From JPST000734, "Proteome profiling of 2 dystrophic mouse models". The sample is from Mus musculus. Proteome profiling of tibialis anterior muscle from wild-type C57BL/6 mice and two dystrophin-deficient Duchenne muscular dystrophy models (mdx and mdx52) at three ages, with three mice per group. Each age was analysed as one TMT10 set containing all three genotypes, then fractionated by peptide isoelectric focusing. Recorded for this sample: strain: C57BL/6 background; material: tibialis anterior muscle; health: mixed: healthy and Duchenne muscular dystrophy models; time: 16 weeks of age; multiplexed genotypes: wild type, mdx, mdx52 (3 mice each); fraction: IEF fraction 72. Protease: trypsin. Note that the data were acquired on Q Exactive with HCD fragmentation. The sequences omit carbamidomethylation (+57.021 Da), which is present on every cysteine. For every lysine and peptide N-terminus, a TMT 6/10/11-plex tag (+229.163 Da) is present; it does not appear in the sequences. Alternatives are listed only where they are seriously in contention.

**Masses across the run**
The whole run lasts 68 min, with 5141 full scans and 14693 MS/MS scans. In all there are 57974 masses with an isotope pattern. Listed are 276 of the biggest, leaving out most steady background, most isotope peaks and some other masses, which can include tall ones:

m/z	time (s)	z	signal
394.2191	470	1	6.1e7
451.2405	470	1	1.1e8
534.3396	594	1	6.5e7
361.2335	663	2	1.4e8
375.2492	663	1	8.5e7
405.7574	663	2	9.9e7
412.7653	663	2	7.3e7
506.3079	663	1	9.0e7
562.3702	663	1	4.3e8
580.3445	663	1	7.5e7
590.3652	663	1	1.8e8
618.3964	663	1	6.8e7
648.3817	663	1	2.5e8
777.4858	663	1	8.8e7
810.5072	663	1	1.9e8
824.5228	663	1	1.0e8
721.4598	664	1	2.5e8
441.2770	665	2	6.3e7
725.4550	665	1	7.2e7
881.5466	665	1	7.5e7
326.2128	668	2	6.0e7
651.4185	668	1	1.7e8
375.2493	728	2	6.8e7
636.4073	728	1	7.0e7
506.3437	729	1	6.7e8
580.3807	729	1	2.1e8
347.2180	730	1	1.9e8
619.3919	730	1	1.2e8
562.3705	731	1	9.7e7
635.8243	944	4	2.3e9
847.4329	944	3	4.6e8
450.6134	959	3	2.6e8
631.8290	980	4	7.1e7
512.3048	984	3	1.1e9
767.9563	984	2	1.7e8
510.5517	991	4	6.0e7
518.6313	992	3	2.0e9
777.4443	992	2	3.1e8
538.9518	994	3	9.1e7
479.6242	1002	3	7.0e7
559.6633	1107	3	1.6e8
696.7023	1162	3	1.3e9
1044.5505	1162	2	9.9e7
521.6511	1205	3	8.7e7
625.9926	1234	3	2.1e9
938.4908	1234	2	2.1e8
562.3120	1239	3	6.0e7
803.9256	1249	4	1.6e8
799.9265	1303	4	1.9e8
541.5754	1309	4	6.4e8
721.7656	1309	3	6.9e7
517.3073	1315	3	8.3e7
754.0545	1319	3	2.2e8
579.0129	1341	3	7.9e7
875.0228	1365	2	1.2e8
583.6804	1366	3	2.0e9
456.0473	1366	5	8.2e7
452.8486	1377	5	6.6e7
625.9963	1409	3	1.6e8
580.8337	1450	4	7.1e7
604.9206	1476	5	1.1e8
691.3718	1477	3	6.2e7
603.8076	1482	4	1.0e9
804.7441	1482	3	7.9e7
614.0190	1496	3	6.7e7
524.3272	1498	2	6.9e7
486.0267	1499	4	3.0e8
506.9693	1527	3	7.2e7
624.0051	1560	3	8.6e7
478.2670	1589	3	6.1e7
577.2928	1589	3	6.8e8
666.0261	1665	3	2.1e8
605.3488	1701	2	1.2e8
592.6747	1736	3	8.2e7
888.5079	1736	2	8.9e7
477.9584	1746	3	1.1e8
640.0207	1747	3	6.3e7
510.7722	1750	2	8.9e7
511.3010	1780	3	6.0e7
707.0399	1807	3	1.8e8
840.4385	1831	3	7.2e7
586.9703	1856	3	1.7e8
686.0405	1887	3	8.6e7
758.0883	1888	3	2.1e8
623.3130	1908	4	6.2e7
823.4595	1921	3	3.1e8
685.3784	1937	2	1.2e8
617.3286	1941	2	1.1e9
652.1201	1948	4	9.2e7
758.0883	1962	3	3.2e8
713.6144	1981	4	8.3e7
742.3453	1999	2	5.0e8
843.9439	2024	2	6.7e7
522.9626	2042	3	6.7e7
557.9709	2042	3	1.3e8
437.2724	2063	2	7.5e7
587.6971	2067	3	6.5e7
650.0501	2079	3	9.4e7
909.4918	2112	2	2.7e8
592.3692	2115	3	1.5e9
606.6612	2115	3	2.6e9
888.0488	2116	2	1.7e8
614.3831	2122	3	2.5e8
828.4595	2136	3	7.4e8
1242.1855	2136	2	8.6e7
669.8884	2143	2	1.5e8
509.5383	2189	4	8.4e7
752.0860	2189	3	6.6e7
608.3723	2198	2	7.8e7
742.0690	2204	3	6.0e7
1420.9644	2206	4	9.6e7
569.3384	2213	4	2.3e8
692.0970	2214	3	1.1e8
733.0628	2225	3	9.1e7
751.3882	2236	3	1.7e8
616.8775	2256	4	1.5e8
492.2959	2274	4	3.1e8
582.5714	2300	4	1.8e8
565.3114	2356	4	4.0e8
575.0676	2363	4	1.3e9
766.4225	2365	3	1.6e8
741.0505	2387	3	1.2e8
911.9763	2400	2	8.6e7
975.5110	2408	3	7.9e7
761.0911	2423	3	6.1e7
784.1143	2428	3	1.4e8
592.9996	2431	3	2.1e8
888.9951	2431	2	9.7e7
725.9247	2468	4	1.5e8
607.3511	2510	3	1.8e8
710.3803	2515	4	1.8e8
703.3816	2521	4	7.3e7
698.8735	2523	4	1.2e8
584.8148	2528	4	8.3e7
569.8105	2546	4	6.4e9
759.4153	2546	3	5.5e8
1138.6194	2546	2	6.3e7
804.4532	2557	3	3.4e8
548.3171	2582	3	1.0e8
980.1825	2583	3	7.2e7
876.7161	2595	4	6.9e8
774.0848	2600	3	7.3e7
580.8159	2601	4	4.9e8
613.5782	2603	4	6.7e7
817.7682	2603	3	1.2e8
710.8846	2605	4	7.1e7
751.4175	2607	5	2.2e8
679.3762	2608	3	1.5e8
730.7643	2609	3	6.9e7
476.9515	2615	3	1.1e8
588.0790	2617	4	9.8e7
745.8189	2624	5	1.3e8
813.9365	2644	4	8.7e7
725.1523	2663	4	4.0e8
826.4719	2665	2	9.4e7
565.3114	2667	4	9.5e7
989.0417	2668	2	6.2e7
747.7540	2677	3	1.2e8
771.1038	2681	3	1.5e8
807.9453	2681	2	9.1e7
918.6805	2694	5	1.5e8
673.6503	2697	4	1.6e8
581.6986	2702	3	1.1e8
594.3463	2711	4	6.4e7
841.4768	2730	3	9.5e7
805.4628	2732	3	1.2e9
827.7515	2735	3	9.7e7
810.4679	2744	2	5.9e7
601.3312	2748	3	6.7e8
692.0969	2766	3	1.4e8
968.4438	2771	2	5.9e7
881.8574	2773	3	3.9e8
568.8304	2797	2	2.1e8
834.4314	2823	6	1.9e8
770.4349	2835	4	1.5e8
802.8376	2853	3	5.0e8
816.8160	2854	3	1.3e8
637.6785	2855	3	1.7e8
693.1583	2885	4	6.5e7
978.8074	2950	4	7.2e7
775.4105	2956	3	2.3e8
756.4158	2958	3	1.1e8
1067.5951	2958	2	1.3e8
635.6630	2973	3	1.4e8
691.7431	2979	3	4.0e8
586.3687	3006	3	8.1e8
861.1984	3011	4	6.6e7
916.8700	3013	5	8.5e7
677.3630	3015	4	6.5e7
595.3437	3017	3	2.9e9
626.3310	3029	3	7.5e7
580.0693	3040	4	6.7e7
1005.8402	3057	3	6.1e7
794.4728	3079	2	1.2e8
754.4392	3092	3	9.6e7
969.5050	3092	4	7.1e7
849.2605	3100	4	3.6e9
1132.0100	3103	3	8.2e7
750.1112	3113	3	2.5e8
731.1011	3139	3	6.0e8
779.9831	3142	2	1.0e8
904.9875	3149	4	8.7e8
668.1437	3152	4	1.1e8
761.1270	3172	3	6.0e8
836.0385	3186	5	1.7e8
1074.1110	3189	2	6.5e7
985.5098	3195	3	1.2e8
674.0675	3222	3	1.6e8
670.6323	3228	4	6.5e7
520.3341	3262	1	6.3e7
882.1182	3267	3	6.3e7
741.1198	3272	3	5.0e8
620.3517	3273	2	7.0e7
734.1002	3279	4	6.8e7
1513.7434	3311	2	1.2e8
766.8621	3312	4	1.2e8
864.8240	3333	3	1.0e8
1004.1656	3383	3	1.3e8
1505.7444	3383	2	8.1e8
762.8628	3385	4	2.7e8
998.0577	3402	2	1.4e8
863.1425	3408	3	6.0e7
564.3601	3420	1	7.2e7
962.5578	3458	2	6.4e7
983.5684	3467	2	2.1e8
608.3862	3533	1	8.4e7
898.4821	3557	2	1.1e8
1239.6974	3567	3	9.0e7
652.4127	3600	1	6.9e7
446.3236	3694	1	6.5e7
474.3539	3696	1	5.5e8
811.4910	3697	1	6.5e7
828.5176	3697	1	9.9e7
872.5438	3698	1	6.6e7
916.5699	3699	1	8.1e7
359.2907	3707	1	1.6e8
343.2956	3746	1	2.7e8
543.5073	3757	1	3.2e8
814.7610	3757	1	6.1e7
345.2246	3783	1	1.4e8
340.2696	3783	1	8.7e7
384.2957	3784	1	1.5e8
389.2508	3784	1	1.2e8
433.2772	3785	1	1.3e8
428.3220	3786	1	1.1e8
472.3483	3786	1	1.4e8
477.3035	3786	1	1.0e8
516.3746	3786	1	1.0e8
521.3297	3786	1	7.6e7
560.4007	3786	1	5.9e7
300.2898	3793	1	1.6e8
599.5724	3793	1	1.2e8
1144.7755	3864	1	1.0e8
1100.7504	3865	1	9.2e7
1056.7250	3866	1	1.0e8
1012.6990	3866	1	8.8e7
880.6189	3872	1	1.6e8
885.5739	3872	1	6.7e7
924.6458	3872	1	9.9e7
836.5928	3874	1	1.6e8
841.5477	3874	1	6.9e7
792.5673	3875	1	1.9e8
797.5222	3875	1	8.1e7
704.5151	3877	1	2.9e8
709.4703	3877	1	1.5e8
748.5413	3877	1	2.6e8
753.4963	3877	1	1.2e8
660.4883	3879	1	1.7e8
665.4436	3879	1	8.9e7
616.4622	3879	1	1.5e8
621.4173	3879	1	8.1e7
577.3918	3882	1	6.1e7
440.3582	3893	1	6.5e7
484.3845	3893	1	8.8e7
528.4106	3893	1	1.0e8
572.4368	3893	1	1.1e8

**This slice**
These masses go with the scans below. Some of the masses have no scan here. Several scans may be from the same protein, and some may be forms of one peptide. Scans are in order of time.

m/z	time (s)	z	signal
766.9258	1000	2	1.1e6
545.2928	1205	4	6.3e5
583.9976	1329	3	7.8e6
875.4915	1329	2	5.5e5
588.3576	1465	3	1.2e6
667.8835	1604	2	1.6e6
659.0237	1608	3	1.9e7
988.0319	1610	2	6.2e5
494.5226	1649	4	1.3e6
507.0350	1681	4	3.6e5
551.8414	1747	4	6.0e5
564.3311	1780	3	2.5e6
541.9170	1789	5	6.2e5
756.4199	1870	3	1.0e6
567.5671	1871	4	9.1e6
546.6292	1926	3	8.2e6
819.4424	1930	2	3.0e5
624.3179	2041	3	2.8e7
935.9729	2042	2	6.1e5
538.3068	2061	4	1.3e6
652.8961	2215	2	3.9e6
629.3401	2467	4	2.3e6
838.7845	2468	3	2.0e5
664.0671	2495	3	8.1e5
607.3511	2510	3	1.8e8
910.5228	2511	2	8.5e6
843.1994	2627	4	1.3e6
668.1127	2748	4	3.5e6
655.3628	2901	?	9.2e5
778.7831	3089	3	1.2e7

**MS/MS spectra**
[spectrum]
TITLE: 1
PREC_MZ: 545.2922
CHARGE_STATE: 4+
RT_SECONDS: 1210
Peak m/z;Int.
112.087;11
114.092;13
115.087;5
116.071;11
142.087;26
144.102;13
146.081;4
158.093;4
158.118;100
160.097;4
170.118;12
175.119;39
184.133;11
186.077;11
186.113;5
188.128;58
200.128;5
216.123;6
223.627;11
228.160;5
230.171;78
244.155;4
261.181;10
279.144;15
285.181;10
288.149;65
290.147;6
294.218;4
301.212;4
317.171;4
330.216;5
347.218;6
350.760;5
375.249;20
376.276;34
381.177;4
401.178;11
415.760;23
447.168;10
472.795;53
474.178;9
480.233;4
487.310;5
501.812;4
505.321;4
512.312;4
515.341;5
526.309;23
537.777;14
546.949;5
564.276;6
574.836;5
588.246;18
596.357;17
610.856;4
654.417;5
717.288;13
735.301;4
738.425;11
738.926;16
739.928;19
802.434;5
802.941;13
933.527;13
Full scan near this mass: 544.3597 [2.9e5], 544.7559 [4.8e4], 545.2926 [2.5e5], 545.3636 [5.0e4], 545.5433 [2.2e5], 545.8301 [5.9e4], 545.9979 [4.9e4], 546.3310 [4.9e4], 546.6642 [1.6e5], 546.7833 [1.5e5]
Peak labels: 230.17 whole tag, 288.15 y4^2, 175.12 y1, 526.31 b8^2, 279.14 y4-18^2, 223.63 y3^2, 401.18 int(DER), 112.09 imm(R-17), 564.28 y10^2, 290.15 y2, 515.34 b3, 654.42 b4-17, 574.84 b9^2, 802.43 b14^2, 480.23 y8^2, 158.09 y1-17, 381.18 int(PGPE)
Likeliest peptide: TLARPGPEPAPATDERDR
ID confidence: 90%

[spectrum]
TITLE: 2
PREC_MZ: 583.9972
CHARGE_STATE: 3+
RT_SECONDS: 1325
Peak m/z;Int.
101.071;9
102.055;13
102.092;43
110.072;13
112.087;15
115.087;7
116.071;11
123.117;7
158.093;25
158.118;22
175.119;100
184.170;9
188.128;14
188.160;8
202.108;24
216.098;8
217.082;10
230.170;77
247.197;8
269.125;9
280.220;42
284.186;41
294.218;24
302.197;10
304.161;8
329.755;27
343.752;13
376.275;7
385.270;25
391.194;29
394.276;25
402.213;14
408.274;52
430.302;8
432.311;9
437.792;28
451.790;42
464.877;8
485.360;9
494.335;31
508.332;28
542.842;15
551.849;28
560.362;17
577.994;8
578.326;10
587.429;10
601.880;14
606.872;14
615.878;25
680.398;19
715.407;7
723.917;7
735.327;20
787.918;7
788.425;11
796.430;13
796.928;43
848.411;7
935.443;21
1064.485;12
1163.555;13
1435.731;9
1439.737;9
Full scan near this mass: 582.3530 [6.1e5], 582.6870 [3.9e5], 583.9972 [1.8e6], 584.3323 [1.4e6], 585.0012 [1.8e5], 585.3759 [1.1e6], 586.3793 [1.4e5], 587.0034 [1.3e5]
Peak labels: 175.12 y1, 230.17 whole tag, 408.27 b3^2, 451.79 b4^2, 391.19 y3, 551.85 b6^2, 508.33 b5^2, 615.88 b7^2, 158.09 y1-17, 294.22 b1^2, 935.44 y8, 735.33 y6, 680.40 b8^2, 112.09 imm(R-17), 542.84 b6-18^2, 606.87 b7-18^2, 102.06 imm(E), 343.75 b2^2, 1163.56 y10, 1064.49 y9, 587.43 b1, 578.33 p-17^3, 217.08 int(ES), 101.07 imm(Q), 577.99 p-18^3, 304.16 y2, 216.10 int(SQ), 723.92 b9^2, 848.41 y7, 715.41 b9-17^2
Likeliest peptide: KVESLSQESER
ID confidence: 99%

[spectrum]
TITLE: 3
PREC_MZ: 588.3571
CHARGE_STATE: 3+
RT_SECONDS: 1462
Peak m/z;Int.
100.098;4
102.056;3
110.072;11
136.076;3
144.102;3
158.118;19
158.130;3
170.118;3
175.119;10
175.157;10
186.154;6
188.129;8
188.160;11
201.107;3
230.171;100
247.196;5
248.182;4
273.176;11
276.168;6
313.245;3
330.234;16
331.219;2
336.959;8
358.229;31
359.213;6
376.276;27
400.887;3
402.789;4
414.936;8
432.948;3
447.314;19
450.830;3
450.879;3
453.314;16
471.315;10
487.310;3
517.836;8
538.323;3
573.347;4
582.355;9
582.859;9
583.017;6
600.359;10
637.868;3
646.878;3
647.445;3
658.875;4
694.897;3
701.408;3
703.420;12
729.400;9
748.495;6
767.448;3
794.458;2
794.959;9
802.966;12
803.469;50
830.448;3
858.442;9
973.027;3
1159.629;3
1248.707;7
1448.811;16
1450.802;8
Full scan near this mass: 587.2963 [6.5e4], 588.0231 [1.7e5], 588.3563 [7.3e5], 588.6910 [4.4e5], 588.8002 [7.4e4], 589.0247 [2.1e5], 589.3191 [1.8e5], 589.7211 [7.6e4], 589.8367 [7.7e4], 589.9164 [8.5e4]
Peak labels: 230.17 whole tag, 358.23 b1, 376.28 y1, 447.31 y2, 330.23 a1, 453.31 y4^2, 703.42 y8^2, 600.36 b3, 471.32 b2, 582.86 y6^2+i, 582.36 y6^2, 858.44 b5, 729.40 b4, 517.84 y5^2, 658.88 b7^2, 573.35 y6-18^2, 402.79 y3^2, 830.45 a5, 701.41 a4, 102.06 imm(E), 646.88 y7^2, 637.87 y7-18^2
Likeliest peptide: QLEEETKAK
ID confidence: 99%

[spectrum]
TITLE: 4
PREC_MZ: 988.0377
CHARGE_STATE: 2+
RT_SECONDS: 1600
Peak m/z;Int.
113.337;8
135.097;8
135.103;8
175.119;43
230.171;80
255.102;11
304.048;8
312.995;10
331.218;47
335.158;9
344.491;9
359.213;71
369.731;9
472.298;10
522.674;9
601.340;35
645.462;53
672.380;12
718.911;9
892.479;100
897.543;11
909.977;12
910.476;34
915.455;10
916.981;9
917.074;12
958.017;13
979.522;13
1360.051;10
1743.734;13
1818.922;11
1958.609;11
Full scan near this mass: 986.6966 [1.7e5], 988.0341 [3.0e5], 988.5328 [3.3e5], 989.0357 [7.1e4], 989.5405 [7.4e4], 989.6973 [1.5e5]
Peak labels: 230.17 whole tag, 359.21 b1, 645.46 y3, 331.22 a1, 175.12 y1, 601.34 b3, 979.52 p-17^2, 672.38 b4, 897.54 y5, 472.30 b2, 915.46 b6
Likeliest peptide: ELEAENYHDIKR
ID confidence: 99%

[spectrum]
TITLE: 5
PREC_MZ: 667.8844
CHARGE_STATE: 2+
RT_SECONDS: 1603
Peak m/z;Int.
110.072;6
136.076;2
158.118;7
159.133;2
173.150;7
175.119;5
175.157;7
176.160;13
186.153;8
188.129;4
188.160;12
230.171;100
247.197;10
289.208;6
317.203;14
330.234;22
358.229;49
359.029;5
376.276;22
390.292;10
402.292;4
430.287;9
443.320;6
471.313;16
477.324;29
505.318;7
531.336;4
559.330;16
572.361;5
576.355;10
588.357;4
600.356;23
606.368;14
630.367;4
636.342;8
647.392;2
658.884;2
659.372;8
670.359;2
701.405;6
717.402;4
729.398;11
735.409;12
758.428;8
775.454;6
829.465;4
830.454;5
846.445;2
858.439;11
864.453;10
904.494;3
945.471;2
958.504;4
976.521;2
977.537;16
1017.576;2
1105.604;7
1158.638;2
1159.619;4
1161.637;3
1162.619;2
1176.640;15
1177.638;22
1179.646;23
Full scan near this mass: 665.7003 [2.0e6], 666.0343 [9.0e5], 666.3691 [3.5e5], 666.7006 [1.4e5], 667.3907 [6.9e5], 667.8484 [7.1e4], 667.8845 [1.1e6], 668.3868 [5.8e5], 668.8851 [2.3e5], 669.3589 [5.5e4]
Compared with scan 3, this peptide measures about 428.30 Da lighter. The peaks in common include scan 3's b1, b2, b3, b4, b5 and y1.
Peak labels: 230.17 whole tag, 358.23 b1, 477.32 y2, 600.36 b3, 376.28 y1, 330.23 a1, 471.31 b2, 977.54 y6, 606.37 y3, 735.41 y4, 729.40 b4, 858.44 b5, 864.45 y5, 659.37 p-17^2, 443.32 a2, 701.41 a4, 572.36 a3, 717.40 y4-18, 588.36 y3-18, 846.45 y5-18
Likeliest peptide: QLEEETK
ID confidence: 99%

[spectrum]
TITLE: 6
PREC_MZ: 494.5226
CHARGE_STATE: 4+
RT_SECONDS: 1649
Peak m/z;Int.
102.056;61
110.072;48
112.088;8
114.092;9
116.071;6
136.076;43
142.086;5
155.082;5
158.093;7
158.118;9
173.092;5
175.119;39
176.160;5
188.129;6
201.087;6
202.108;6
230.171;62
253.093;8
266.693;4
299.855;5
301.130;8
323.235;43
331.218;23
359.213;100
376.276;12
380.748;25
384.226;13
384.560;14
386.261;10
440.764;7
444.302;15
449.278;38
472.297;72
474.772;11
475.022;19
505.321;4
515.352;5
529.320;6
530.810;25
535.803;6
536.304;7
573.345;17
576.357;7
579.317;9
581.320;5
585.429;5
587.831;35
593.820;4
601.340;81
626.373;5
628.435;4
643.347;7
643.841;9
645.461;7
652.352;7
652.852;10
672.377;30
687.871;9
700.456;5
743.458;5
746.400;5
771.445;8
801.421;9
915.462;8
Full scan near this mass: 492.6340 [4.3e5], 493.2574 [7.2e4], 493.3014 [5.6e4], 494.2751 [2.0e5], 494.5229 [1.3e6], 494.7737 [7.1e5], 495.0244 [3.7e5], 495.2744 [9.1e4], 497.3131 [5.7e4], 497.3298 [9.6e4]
Same neutral mass as scan 4, at another charge. The peaks in common include that scan's b1, b2, b3, b4, b6, y1 and y3.
Peak labels: 359.21 b1, 601.34 b3, 472.30 b2, 230.17 whole tag, 102.06 imm(E), 110.07 imm(H), 323.24 y3^2, 136.08 imm(Y), 175.12 y1, 449.28 y5^2, 587.83 y7^2, 672.38 b4, 530.81 y6^2, 380.75 y4^2, 331.22 a1, 573.35 a3, 444.30 a2, 652.85 y8^2+i, 579.32 y7-17^2, 801.42 b5, 643.84 y8-17^2, 687.87 y9^2, 915.46 b6, 301.13 int(YH), 112.09 imm(R-17), 253.09 int(HD), 652.35 y8^2, 158.09 y1-17, 645.46 y3, 440.76 y5-17^2, 643.35 y8-18^2, 201.09 int(EA), 173.09 int(EA-28), 515.35 y2-17, 299.86 y5^3, 743.46 y4-17, 266.69 y2^2, 628.44 y3-17
Likeliest peptide: ELEAENYHDIKR
ID confidence: 99%

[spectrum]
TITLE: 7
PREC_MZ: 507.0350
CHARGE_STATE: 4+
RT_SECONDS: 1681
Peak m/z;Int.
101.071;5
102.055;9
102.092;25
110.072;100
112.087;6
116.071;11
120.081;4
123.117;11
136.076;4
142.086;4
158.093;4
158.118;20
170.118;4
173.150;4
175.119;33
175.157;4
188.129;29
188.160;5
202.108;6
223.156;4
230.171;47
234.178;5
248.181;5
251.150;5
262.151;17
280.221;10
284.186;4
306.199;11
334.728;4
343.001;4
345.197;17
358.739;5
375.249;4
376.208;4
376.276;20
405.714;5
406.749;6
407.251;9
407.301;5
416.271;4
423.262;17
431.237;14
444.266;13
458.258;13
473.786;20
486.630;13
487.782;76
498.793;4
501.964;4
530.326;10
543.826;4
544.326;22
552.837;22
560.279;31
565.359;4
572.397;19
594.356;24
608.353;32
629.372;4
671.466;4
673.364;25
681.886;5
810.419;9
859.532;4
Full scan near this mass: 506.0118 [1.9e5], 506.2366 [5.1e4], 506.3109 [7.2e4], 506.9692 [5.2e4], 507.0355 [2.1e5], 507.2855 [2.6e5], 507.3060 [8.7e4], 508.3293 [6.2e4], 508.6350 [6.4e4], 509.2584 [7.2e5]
Peak labels: 110.07 imm(H), 487.78 b4^2, 230.17 whole tag, 175.12 y1, 608.35 b6^2, 560.28 y4, 673.36 y5, 544.33 b5^2, 423.26 b3^2, 431.24 y3, 102.06 imm(E), 810.42 y6, 112.09 imm(R-17), 251.15 int(HL), 101.07 imm(Q), 358.74 b2^2, 405.71 y6^2, 158.09 y1-17, 223.16 int(HL-28)
Likeliest peptide: KQ[Deamidated]EELQHLEQQR
ID confidence: 99%

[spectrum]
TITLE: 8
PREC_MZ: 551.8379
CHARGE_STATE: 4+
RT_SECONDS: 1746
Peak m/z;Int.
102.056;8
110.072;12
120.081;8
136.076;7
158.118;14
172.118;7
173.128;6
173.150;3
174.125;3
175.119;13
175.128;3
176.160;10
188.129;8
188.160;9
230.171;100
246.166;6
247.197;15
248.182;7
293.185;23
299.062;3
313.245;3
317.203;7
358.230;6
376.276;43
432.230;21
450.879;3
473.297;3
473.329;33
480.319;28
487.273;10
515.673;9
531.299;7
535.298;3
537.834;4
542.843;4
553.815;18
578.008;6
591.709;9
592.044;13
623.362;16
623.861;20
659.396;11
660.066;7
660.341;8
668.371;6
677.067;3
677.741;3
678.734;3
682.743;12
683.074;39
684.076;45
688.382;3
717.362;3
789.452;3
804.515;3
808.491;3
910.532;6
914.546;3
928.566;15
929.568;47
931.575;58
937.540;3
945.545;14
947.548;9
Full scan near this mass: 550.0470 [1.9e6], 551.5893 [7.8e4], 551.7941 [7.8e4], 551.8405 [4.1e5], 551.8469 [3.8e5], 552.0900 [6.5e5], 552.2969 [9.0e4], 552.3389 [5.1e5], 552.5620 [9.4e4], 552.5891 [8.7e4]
Peak labels: 230.17 whole tag, 376.28 y1, 473.33 y2, 480.32 y4^2, 432.23 b2, 623.86 b7^2+i, 623.36 b7^2, 592.04 y9^3+i, 591.71 y9^3, 515.67 y7^3, 660.34 b4, 102.06 imm(E), 531.30 b3, 317.20 b1, 578.01 b9^3, 537.83 y5^2
Likeliest peptide: SDVELKDEKPK
ID confidence: 99%

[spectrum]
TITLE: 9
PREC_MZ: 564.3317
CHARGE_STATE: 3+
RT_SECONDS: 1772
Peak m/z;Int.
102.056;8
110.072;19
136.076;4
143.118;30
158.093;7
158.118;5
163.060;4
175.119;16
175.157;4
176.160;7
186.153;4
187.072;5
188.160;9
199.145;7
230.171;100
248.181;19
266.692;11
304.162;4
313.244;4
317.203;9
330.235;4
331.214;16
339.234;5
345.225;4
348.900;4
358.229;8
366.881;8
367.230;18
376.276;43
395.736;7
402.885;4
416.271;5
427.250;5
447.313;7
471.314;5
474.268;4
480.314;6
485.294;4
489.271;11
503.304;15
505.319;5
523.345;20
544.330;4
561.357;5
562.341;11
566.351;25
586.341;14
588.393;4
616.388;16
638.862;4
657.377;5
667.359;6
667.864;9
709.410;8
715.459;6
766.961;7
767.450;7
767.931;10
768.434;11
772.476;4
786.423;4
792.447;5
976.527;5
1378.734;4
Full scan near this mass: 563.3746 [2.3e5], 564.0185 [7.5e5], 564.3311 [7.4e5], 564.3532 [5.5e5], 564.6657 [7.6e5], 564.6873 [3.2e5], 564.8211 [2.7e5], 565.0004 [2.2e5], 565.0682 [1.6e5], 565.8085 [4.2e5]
Peak labels: 230.17 whole tag, 376.28 y1, 616.39 b4, 331.21 y3^2, 503.30 b3, 266.69 y2^2, 317.20 b1, 102.06 imm(E), 395.74 y4^2, 715.46 b5, 416.27 b2, 976.53 y6, 485.29 b3-18, 772.48 b6, 588.39 a4
Likeliest peptide: SVSLVGEEERK
ID confidence: 99%

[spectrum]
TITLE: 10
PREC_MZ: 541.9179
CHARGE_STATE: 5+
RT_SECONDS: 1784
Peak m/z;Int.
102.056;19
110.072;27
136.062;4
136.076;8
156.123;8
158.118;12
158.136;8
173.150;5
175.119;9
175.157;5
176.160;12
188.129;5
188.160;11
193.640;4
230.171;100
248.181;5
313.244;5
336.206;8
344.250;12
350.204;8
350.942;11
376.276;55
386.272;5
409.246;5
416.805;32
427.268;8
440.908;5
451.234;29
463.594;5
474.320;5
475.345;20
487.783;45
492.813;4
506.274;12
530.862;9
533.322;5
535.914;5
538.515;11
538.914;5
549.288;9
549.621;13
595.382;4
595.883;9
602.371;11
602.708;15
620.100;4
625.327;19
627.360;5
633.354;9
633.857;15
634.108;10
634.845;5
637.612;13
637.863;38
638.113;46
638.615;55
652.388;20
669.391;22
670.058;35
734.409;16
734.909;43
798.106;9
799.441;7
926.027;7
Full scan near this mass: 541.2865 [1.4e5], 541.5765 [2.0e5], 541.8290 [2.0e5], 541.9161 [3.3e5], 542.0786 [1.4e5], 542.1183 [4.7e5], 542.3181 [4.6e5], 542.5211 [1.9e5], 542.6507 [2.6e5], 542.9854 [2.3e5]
Peak labels: 230.17 whole tag, 376.28 y1, 416.81 y3^2, 451.23 b6^2, 475.35 y2, 625.33 b12^3, 102.06 imm(E), 602.71 y9^3+i, 549.62 b10^3+i, 506.27 b9^3, 538.52 p-17^5, 602.37 y9^3, 530.86 y5^2, 549.29 b10^3, 350.20 b4^2, 386.27 b1, 474.32 y4^2, 193.64 b1^2, 595.38 y6^2
Likeliest peptide: RPSESDKEEELDKVK
ID confidence: 99%

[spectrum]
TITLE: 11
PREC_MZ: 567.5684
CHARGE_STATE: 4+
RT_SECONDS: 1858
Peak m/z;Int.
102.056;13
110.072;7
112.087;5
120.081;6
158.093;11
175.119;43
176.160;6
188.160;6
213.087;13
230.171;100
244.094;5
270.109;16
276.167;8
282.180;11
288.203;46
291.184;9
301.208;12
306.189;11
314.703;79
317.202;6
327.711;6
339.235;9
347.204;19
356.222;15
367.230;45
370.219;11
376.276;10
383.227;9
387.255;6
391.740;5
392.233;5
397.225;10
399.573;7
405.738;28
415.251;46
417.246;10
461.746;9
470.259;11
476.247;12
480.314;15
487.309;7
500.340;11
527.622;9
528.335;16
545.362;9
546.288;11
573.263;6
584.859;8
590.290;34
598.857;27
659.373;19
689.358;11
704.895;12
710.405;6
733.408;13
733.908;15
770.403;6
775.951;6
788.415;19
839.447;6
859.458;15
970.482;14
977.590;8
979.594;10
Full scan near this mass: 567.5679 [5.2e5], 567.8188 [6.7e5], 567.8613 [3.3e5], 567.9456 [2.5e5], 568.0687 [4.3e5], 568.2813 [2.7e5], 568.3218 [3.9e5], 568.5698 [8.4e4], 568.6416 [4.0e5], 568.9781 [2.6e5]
Peak labels: 230.17 whole tag, 367.23 b1, 175.12 y1, 590.29 y5, 598.86 b6^2, 347.20 y3, 270.11 int(PDG), 480.31 b2, 859.46 y8, 733.91 b9^2+i, 733.41 b9^2, 102.06 imm(E), 704.90 b8^2, 476.25 y4, 689.36 y6, 158.09 y1-17, 282.18 b3-18^2, 291.18 b3^2, 339.24 a1, 276.17 y2, 110.07 imm(H), 399.57 b6^3, 839.45 b5, 573.26 y5-17, 710.41 b4, 112.09 imm(R-17)
Likeliest peptide: HLTEEKPDGLVNEATR
ID confidence: 99%

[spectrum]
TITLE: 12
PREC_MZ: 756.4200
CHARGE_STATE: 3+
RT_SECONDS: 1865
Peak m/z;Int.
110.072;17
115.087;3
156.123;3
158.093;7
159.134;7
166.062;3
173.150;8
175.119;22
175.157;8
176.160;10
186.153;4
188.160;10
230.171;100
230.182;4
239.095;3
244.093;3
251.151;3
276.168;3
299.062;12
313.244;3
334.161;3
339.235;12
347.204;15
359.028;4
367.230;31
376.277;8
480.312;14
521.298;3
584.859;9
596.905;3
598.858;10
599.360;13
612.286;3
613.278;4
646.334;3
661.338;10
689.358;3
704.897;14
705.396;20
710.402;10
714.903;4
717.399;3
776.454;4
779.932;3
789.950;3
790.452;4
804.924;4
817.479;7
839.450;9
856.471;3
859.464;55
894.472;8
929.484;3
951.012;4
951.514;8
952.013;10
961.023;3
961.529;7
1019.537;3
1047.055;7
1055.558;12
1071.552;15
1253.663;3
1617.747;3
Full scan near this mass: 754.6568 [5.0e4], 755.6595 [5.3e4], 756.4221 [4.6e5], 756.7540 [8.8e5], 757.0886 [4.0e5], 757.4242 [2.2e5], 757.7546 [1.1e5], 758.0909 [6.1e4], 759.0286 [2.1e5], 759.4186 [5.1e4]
Same neutral mass as scan 11, in a different charge state and at about the same time. Shared peaks include that scan's b5, b6^2, b8^2, y1, y2, y3, y6 and y8.
Peak labels: 230.17 whole tag, 859.46 y8, 367.23 b1, 175.12 y1, 705.40 b8^2+i, 110.07 imm(H), 347.20 y3, 1071.55 y10, 480.31 b2, 704.90 b8^2, 599.36 b6^2+i, 339.24 a1, 952.01 b13-18^2, 710.40 b4, 598.86 b6^2, 839.45 b5, 894.47 y14^2, 951.51 y15^2+i, 158.09 y1-17, 714.90 y11^2, 951.01 y15^2, 790.45 b10^2+i, 789.95 b10^2, 689.36 y6, 244.09 int(NE), 961.02 b13^2, 717.40 int(TEEK), 276.17 y2
Likeliest peptide: HLTEEKPDGLVNEATR
ID confidence: 99%

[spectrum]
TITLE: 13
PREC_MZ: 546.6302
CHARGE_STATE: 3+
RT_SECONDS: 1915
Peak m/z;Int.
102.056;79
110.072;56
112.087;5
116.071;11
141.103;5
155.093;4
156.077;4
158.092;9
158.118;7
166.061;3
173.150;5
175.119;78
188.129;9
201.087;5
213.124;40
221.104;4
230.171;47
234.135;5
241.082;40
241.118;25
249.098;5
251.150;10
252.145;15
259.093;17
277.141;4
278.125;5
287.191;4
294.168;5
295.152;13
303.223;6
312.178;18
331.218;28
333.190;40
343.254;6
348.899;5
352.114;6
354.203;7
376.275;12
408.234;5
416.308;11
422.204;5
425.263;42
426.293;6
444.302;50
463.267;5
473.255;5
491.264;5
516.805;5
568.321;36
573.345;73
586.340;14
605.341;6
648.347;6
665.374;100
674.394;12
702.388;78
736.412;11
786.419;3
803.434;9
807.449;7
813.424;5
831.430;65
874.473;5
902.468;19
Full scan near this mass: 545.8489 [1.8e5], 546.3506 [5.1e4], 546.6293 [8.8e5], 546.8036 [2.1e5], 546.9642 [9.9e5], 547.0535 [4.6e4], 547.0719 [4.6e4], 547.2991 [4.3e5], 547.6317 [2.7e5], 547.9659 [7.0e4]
Peak labels: 665.37 y5, 102.06 imm(E), 175.12 y1, 702.39 b4, 573.35 b3, 831.43 b5, 110.07 imm(H), 444.30 b2, 230.17 whole tag, 425.26 y3, 333.19 y5^2, 241.08 int(EE-18), 213.12 int(PE[Methyl]-28), 568.32 y4, 331.22 b1, 241.12 int(PE[Methyl]), 902.47 b6, 312.18 y2, 259.09 int(EE), 295.15 y2-17, 674.39 a4, 416.31 a2, 736.41 y6, 251.15 int(IH), 803.43 a5, 158.09 y1-17, 807.45 y7, 354.20 int(PE[Methyl]I), 648.35 y5-17, 303.22 a1, 426.29 b2-18, 408.23 y3-17, 112.09 imm(R-17), 813.42 b5-18, 294.17 y2-18, 491.26 int(PE[Methyl]IH), 201.09 int(EA), 874.47 a6
Likeliest peptide: TIEEEAAPE[Methyl]IHR
ID confidence: 90%

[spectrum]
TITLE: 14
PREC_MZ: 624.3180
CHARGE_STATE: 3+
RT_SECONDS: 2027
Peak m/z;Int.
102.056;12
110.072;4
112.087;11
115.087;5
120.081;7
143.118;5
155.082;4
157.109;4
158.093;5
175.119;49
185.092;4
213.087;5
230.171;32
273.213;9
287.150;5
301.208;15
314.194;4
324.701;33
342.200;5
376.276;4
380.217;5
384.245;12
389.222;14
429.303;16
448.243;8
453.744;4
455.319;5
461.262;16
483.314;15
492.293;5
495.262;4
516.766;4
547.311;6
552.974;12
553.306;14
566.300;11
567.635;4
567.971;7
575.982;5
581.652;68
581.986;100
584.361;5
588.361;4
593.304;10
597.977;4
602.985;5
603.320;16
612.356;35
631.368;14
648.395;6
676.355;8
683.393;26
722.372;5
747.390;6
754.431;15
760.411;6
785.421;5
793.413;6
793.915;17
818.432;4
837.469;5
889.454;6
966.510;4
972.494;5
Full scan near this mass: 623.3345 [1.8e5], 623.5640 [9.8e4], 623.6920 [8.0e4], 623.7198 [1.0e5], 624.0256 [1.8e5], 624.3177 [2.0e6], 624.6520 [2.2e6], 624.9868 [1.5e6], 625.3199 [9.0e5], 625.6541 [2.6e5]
Peak labels: 175.12 y1, 612.36 b4-64, 324.70 y5^2, 230.17 whole tag, 683.39 b5-64, 461.26 y3-17, 301.21 b1, 754.43 b6-64, 483.31 b3-64, 631.37 y5-17, 389.22 y6^2, 102.06 imm(E), 384.25 b2-64, 112.09 imm(R-17), 273.21 a1, 676.36 b4, 448.24 b2, 120.08 imm(F), 747.39 b5, 760.41 y6-17, 648.40 y5, 547.31 b3, 889.45 y7-17, 380.22 y6-18^2, 602.99 p-64^3, 158.09 y1-17, 453.74 y7^2, 157.11 y1-18, 818.43 b6, 314.19 y2-17
Likeliest peptide: AM[Oxidation]VEAAM[Oxidation]EEGIFRR
ID confidence: 99%

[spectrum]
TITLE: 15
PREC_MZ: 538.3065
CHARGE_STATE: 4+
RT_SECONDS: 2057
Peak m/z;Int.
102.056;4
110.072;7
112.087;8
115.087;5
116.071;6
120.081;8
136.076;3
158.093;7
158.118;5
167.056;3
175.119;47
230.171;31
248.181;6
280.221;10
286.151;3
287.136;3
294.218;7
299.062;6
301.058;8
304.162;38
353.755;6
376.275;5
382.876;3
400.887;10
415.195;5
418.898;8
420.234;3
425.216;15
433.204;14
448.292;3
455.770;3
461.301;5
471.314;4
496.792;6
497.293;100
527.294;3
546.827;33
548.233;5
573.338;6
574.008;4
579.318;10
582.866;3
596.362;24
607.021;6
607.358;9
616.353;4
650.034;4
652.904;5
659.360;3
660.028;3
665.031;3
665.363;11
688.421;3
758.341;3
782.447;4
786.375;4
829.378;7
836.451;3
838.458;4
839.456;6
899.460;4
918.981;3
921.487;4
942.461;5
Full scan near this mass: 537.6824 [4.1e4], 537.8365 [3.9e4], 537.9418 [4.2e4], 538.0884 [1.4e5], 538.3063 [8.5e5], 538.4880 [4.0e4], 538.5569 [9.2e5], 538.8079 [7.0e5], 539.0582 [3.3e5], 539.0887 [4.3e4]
Peak labels: 497.29 b5^2, 175.12 y1, 304.16 y2, 546.83 b6^2, 230.17 whole tag, 596.36 b7^2, 433.20 y3, 579.32 y10^2, 120.08 imm(F), 112.09 imm(R-17), 294.22 b1^2, 829.38 y7-17, 158.09 y1-17, 573.34 b12^3, 652.90 b8^2, 942.46 y8-17, 548.23 y4, 415.20 y3-18, 616.35 b13^3, 102.06 imm(E), 688.42 b9^2, 286.15 y2-18, 758.34 y6-17, 287.14 y2-17
Likeliest peptide: KFSGDVVLAARDEER
ID confidence: 99%

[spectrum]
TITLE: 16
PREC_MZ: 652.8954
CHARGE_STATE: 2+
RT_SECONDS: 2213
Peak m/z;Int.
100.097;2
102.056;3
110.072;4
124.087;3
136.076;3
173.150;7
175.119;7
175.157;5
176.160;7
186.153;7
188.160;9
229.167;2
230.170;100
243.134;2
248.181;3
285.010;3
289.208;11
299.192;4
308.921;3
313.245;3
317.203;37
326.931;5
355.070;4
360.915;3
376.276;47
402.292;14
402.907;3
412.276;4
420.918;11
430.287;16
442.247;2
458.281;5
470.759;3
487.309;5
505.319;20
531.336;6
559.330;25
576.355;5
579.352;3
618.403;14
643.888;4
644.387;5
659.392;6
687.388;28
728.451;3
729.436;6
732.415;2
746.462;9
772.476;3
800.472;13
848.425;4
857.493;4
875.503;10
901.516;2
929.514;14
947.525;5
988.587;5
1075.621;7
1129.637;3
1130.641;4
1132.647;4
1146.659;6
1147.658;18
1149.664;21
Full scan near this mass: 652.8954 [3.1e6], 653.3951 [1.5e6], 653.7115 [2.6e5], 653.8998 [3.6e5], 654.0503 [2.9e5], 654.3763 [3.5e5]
Peak labels: 230.17 whole tag, 376.28 y1, 317.20 b1, 687.39 b4, 559.33 b3, 505.32 y2, 430.29 b2, 402.29 a2, 618.40 y3, 929.51 b6, 800.47 b5, 289.21 a1, 875.50 y5, 746.46 y4, 729.44 y4-17, 531.34 a3, 659.39 a4, 487.31 y2-18, 988.59 y6, 644.39 p-17^2, 643.89 p-18^2, 412.28 b2-18, 857.49 y5-18, 728.45 y4-18, 772.48 a5, 102.06 imm(E), 901.52 a6, 243.13 int(IE)
Likeliest peptide: SIEQLEK
ID confidence: 99%

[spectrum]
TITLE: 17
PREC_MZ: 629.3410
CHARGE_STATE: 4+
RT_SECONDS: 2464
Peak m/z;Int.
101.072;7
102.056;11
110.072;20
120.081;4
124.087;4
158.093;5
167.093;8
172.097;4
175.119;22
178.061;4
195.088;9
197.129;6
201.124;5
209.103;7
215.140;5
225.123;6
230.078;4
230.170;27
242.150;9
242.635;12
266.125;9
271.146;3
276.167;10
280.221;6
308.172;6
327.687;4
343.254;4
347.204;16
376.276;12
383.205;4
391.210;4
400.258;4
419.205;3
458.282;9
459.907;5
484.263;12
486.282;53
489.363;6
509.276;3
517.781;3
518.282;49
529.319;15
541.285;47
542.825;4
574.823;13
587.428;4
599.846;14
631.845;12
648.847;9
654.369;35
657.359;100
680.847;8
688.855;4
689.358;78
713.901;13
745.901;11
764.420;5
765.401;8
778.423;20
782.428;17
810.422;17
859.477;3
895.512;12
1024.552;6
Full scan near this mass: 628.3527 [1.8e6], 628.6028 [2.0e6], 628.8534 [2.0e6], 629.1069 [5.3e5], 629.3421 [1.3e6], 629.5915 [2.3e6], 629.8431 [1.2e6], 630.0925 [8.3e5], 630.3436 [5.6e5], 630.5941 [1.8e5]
Peak labels: 689.36 b8^2, 518.28 b5^2, 541.29 y5, 654.37 y6, 230.17 whole tag, 175.12 y1, 110.07 imm(H), 810.42 b10^2, 782.43 y7, 347.20 y3, 574.82 b6^2, 242.64 y4^2, 895.51 y8, 484.26 y4, 631.85 b7^2, 745.90 b9^2, 102.06 imm(E), 276.17 y2, 195.09 int(GH), 266.13 int(GHA), 242.15 int(LQ), 765.40 y7-17, 680.85 b8-17^2, 167.09 int(GH-28), 209.10 int(HA), 101.07 imm(Q), 1024.55 y9, 308.17 int(LGH), 158.09 y1-17, 764.42 y7-18, 327.69 y6^2, 383.21 y7-17^2, 230.08 int(ND), 587.43 b1, 509.28 b5-18^2, 271.15 y5^2
Likeliest peptide: KM[Oxidation]EGDLNDLELQLGHATR
ID confidence: 99%

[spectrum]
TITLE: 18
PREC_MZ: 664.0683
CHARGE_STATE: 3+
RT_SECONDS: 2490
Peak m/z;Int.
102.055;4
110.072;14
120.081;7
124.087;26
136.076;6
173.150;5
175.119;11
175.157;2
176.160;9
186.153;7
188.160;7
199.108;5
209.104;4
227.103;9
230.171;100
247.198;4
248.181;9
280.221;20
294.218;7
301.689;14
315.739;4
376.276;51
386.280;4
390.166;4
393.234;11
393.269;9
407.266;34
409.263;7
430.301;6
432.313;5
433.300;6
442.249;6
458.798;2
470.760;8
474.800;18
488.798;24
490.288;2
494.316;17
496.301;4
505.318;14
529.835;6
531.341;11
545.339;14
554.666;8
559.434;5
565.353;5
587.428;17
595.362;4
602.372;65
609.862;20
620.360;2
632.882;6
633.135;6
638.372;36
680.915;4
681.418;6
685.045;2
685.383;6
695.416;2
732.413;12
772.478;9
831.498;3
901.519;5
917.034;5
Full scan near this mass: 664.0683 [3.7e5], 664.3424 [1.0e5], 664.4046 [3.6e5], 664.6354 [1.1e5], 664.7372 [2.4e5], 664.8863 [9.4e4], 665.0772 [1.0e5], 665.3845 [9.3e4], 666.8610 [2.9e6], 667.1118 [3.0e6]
Peak labels: 230.17 whole tag, 602.37 y3, 376.28 y1, 638.37 b7^2, 407.27 b3^2, 488.80 b4^2, 609.86 b6^2, 587.43 b1, 301.69 y3^2, 545.34 b5^2, 505.32 y2, 227.10 int(PE), 772.48 y5, 294.22 b1^2, 136.08 imm(Y), 559.43 a1, 901.52 y6, 199.11 int(PE-28), 102.06 imm(E), 390.17 int(PEY)
Likeliest peptide: KPEYLEGLPEK
ID confidence: 99%

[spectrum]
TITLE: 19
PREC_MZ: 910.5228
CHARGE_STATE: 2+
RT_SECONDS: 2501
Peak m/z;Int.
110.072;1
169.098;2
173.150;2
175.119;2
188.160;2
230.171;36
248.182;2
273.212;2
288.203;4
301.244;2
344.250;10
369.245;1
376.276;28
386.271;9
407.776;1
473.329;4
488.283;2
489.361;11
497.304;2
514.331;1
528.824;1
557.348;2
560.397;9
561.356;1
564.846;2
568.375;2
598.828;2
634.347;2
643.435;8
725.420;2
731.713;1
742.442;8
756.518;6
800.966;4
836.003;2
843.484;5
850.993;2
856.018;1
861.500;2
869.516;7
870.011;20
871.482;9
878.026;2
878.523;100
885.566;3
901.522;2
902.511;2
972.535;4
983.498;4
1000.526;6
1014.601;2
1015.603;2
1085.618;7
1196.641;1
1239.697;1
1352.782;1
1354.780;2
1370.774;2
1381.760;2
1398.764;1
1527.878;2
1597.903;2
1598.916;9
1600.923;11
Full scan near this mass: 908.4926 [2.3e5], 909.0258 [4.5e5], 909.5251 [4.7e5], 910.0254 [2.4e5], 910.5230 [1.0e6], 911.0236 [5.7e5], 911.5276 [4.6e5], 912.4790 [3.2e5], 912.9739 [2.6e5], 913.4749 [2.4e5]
Peak labels: 878.52 p-64^2, 230.17 whole tag, 376.28 y1, 489.36 y2, 386.27 b1, 560.40 y3, 871.48 b5, 643.44 y4-64, 742.44 b4, 1000.53 b6, 756.52 y5-64, 843.48 a5, 983.50 b6-17, 972.54 a6, 885.57 y6-64, 1015.60 y7-64+i, 901.52 p-18^2, 1014.60 y7-64, 1370.77 y10-64, 497.30 b2-17, 725.42 b4-17, 514.33 b2, 1196.64 b8-64
Likeliest peptide: RQVEEEIM[Oxidation]ALK
ID confidence: 99%

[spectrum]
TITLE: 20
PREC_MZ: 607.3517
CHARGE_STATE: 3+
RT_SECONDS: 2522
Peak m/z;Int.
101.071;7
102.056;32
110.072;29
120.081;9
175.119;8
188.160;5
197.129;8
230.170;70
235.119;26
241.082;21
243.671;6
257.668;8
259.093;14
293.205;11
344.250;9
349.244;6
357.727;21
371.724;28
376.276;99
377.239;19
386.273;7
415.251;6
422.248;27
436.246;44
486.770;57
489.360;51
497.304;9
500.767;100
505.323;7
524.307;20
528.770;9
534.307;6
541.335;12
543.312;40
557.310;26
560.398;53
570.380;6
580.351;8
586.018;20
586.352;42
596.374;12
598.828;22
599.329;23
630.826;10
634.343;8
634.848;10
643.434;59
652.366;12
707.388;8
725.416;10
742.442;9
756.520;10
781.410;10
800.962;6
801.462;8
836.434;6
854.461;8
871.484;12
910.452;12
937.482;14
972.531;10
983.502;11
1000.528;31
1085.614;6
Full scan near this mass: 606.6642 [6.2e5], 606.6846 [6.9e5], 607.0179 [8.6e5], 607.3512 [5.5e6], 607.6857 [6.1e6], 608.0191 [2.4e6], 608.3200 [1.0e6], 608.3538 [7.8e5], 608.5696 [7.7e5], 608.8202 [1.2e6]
The same neutral mass as scan 19, at another charge and at about the same time. Recurring here: scan 19's b1, b4, b5, b6, y1, y2 and y3.
Peak labels: 500.77 b6^2, 376.28 y1, 230.17 whole tag, 643.43 y4-64, 560.40 y3, 489.36 y2, 436.25 b5^2, 586.35 p-64^3+i, 102.06 imm(E), 1000.53 b6, 371.72 b4^2, 557.31 b7^2, 241.08 int(EE-18), 586.02 p-64^3, 259.09 int(EE), 871.48 b5, 596.37 b3-17, 983.50 b6-17, 972.53 a6, 725.42 b4-17, 630.83 b8^2, 756.52 y5-64, 497.30 b2-17, 742.44 b4, 854.46 b5-17, 257.67 b2^2, 386.27 b1, 101.07 imm(Q)
Likeliest peptide: RQVEEEIM[Oxidation]ALK
ID confidence: 99%

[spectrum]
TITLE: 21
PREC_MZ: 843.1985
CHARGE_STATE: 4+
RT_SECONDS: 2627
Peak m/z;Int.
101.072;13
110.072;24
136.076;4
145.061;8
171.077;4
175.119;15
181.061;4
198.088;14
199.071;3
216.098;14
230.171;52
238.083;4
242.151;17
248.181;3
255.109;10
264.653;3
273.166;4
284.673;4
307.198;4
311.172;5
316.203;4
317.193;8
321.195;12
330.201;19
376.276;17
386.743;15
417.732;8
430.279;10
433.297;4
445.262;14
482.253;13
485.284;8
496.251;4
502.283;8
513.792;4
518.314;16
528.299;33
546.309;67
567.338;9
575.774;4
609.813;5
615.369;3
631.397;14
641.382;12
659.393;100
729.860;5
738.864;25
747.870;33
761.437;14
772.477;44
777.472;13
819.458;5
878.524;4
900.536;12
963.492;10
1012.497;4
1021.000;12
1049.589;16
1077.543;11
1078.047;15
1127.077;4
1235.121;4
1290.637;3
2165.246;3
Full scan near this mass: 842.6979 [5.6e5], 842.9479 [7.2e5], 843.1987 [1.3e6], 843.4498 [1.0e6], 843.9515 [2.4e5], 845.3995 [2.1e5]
Peak labels: 659.39 b4, 546.31 b3, 230.17 whole tag, 772.48 b5, 528.30 b3-18, 110.07 imm(H), 242.15 int(IQ), 1049.59 y10, 518.31 a3, 1078.05 y17^2+i, 175.12 y1, 445.26 b2, 216.10 int(QS), 198.09 int(QS-18), 761.44 y12^2, 631.40 a4, 777.47 y7, 101.07 imm(Q), 900.54 b6, 641.38 b4-18, 1021.00 y16^2, 1077.54 y17^2, 963.49 y15^2, 430.28 y4, 567.34 y5, 317.19 y3, 145.06 int(SG), 1127.08 y18^2, 1012.50 y16-17^2, 878.52 y8
Likeliest peptide: SQTIIQSGAVIDCEDKN[Deamidated]GNTPLHIAAR via the M+2 peak
ID confidence: 90%

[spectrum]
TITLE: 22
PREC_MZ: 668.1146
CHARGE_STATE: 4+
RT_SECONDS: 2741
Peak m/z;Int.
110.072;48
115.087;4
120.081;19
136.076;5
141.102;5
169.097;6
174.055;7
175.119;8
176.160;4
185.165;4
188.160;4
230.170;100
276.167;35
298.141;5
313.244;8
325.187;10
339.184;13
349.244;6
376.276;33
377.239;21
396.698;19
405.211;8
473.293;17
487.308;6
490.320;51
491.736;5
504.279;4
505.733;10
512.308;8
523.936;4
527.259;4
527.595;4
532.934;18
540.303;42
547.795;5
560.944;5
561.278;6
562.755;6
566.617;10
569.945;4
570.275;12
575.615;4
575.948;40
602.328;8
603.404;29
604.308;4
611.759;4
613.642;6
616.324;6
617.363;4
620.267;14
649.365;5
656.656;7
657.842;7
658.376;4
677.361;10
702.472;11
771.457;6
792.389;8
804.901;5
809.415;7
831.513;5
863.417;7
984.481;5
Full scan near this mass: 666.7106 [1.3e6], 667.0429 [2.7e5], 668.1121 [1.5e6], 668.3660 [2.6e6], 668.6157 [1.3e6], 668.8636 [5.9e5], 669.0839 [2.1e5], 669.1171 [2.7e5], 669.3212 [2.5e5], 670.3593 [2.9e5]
Peak labels: 230.17 whole tag, 490.32 y2, 110.07 imm(H), 540.30 b2, 575.95 b9^3, 376.28 y1, 603.40 y3, 377.24 b1, 396.70 b4^2, 120.08 imm(F), 532.93 b8^3, 473.29 y2-17, 620.27 b7^2, 339.18 b3^2, 702.47 y4, 677.36 b3, 505.73 b5^2, 792.39 b4, 512.31 a2, 656.66 b11^3, 863.42 b9^2, 349.24 a1, 613.64 b10^3, 562.76 b6^2, 487.31 int(KE), 831.51 y5, 984.48 b11^2, 136.08 imm(Y), 649.37 a3, 611.76 b7-17^2
Likeliest peptide: FYHDW[Dioxidation]NDKEIEVLNK
ID confidence: 90%

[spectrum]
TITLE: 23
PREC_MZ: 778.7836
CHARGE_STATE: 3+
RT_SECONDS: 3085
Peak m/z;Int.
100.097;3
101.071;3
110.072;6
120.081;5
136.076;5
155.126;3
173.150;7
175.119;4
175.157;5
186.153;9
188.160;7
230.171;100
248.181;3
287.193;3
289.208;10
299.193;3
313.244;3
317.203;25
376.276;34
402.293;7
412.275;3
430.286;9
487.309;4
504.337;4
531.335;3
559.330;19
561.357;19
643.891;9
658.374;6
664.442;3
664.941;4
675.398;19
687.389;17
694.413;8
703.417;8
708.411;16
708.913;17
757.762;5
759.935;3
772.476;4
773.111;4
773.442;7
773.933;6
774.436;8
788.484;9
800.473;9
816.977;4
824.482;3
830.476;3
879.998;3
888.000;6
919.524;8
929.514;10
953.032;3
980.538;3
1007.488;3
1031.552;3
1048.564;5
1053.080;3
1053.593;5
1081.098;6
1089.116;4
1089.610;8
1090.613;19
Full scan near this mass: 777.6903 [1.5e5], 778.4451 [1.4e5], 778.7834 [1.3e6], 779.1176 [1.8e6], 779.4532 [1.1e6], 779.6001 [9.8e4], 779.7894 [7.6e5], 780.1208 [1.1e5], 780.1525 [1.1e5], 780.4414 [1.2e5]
Relative to scan 16, this peptide measures about 1029.55 Da heavier. Shared peaks include scan 16's b1, b2, b3, b4, b5, b6 and y1.
Peak labels: 230.17 whole tag, 376.28 y1, 317.20 b1, 675.40 y4, 559.33 b3, 561.36 y3, 687.39 b4, 708.91 b8^2+i, 708.41 b8^2, 289.21 a1, 929.51 b6, 800.47 b5, 430.29 b2, 643.89 b7^2, 788.48 y5, 774.44 b9^2+i, 694.41 y8-18^2, 703.42 y8^2, 919.52 y6, 402.29 a2, 773.44 p-17^3+i, 773.93 b9^2, 658.37 y4-17, 1048.56 y7, 504.34 y2, 773.11 p-17^3, 487.31 y2-17, 772.48 a5, 531.34 a3, 412.28 b2-18, 830.48 b10^2, 880.00 y11-17^2, 953.03 y12^2, 101.07 imm(Q), 824.48 y10^2
Likeliest peptide: SIEQLEKEMLNGQK
ID confidence: 99%

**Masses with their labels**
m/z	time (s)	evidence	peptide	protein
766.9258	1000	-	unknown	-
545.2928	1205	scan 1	TLARPGPEPAPATDERDR	Plec
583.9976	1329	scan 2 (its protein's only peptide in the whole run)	KVESLSQESER	Chmp7 (rests on one peptide)
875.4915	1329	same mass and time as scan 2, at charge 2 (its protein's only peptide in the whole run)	KVESLSQESER	Chmp7 (rests on one peptide)
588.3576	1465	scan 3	QLEEETKAK	Myh8
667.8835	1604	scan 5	QLEEETK	Myh8 (or a close relative)
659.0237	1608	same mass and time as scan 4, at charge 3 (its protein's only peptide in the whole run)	ELEAENYHDIKR	Sptbn1 (rests on one peptide)
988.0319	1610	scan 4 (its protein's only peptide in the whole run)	ELEAENYHDIKR	Sptbn1 (rests on one peptide)
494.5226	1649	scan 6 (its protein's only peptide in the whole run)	ELEAENYHDIKR	Sptbn1 (rests on one peptide)
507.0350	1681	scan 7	KQ[Deamidated]EELQHLEQQR	Plec
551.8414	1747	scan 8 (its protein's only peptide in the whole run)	SDVELKDEKPK	Upf3b (rests on one peptide)
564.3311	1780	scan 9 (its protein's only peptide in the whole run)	SVSLVGEEERK	Ddx27 (rests on one peptide)
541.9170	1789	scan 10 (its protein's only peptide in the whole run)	RPSESDKEEELDKVK	Akap12 (rests on one peptide)
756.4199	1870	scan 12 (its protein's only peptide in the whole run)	HLTEEKPDGLVNEATR	Zng1 (rests on one peptide)
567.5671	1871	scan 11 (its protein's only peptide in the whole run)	HLTEEKPDGLVNEATR	Zng1 (rests on one peptide)
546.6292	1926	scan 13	TIEEEAAPE[Methyl]IHR	Cacna1s
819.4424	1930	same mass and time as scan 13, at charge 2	TIEEEAAPE[Methyl]IHR	Cacna1s
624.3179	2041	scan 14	AM[Oxidation]VEAAM[Oxidation]EEGIFRR	Cacna1s
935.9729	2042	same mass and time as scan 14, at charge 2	AM[Oxidation]VEAAM[Oxidation]EEGIFRR	Cacna1s
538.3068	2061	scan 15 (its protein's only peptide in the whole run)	KFSGDVVLAARDEER	Cbr1 (rests on one peptide)
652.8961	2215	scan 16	SIEQLEK	Gpd1
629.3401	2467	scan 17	KM[Oxidation]EGDLNDLELQLGHATR	Myh7b
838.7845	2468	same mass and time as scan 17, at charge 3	KM[Oxidation]EGDLNDLELQLGHATR	Myh7b
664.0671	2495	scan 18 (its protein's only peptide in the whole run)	KPEYLEGLPEK	Gstm2 (rests on one peptide)
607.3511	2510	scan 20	RQVEEEIM[Oxidation]ALK	Plec
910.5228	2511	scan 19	RQVEEEIM[Oxidation]ALK	Plec
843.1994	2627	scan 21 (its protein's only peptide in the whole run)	SQTIIQSGAVIDCEDKN[Deamidated]GNTPLHIAAR via the M+2 peak	Ankrd28 (rests on one peptide)
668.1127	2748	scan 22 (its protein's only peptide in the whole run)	FYHDW[Dioxidation]NDKEIEVLNK	Ola1 (rests on one peptide)
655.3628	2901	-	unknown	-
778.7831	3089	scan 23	SIEQLEKEMLNGQK	Gpd1

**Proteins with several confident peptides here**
- Scans 1, 7, 19 and 20: 3 peptides of Plectin (Plec, Q9QXS1). These scans cover residues 168-185, 2066-2076 and 2714-2725 of its 4691 residues.
- Scans 3 and 5: 2 peptides of Myosin-8 (Myh8, P13542). These scans cover residues 1321-1329 of its 1937 residues. 1 of the peptides could also come from a close relative.
- Scans 13 and 14: 2 peptides of Voltage-dependent L-type calcium channel subunit alpha-1S (Cacna1s, Q02789). These scans cover residues 1561-1572 and 1587-1600 of its 1852 residues.
- Scans 16 and 23: 2 peptides of Glycerol-3-phosphate dehydrogenase [NAD(+)], cytoplasmic (Gpd1, P13707). These scans cover residues 283-296 of its 349 residues.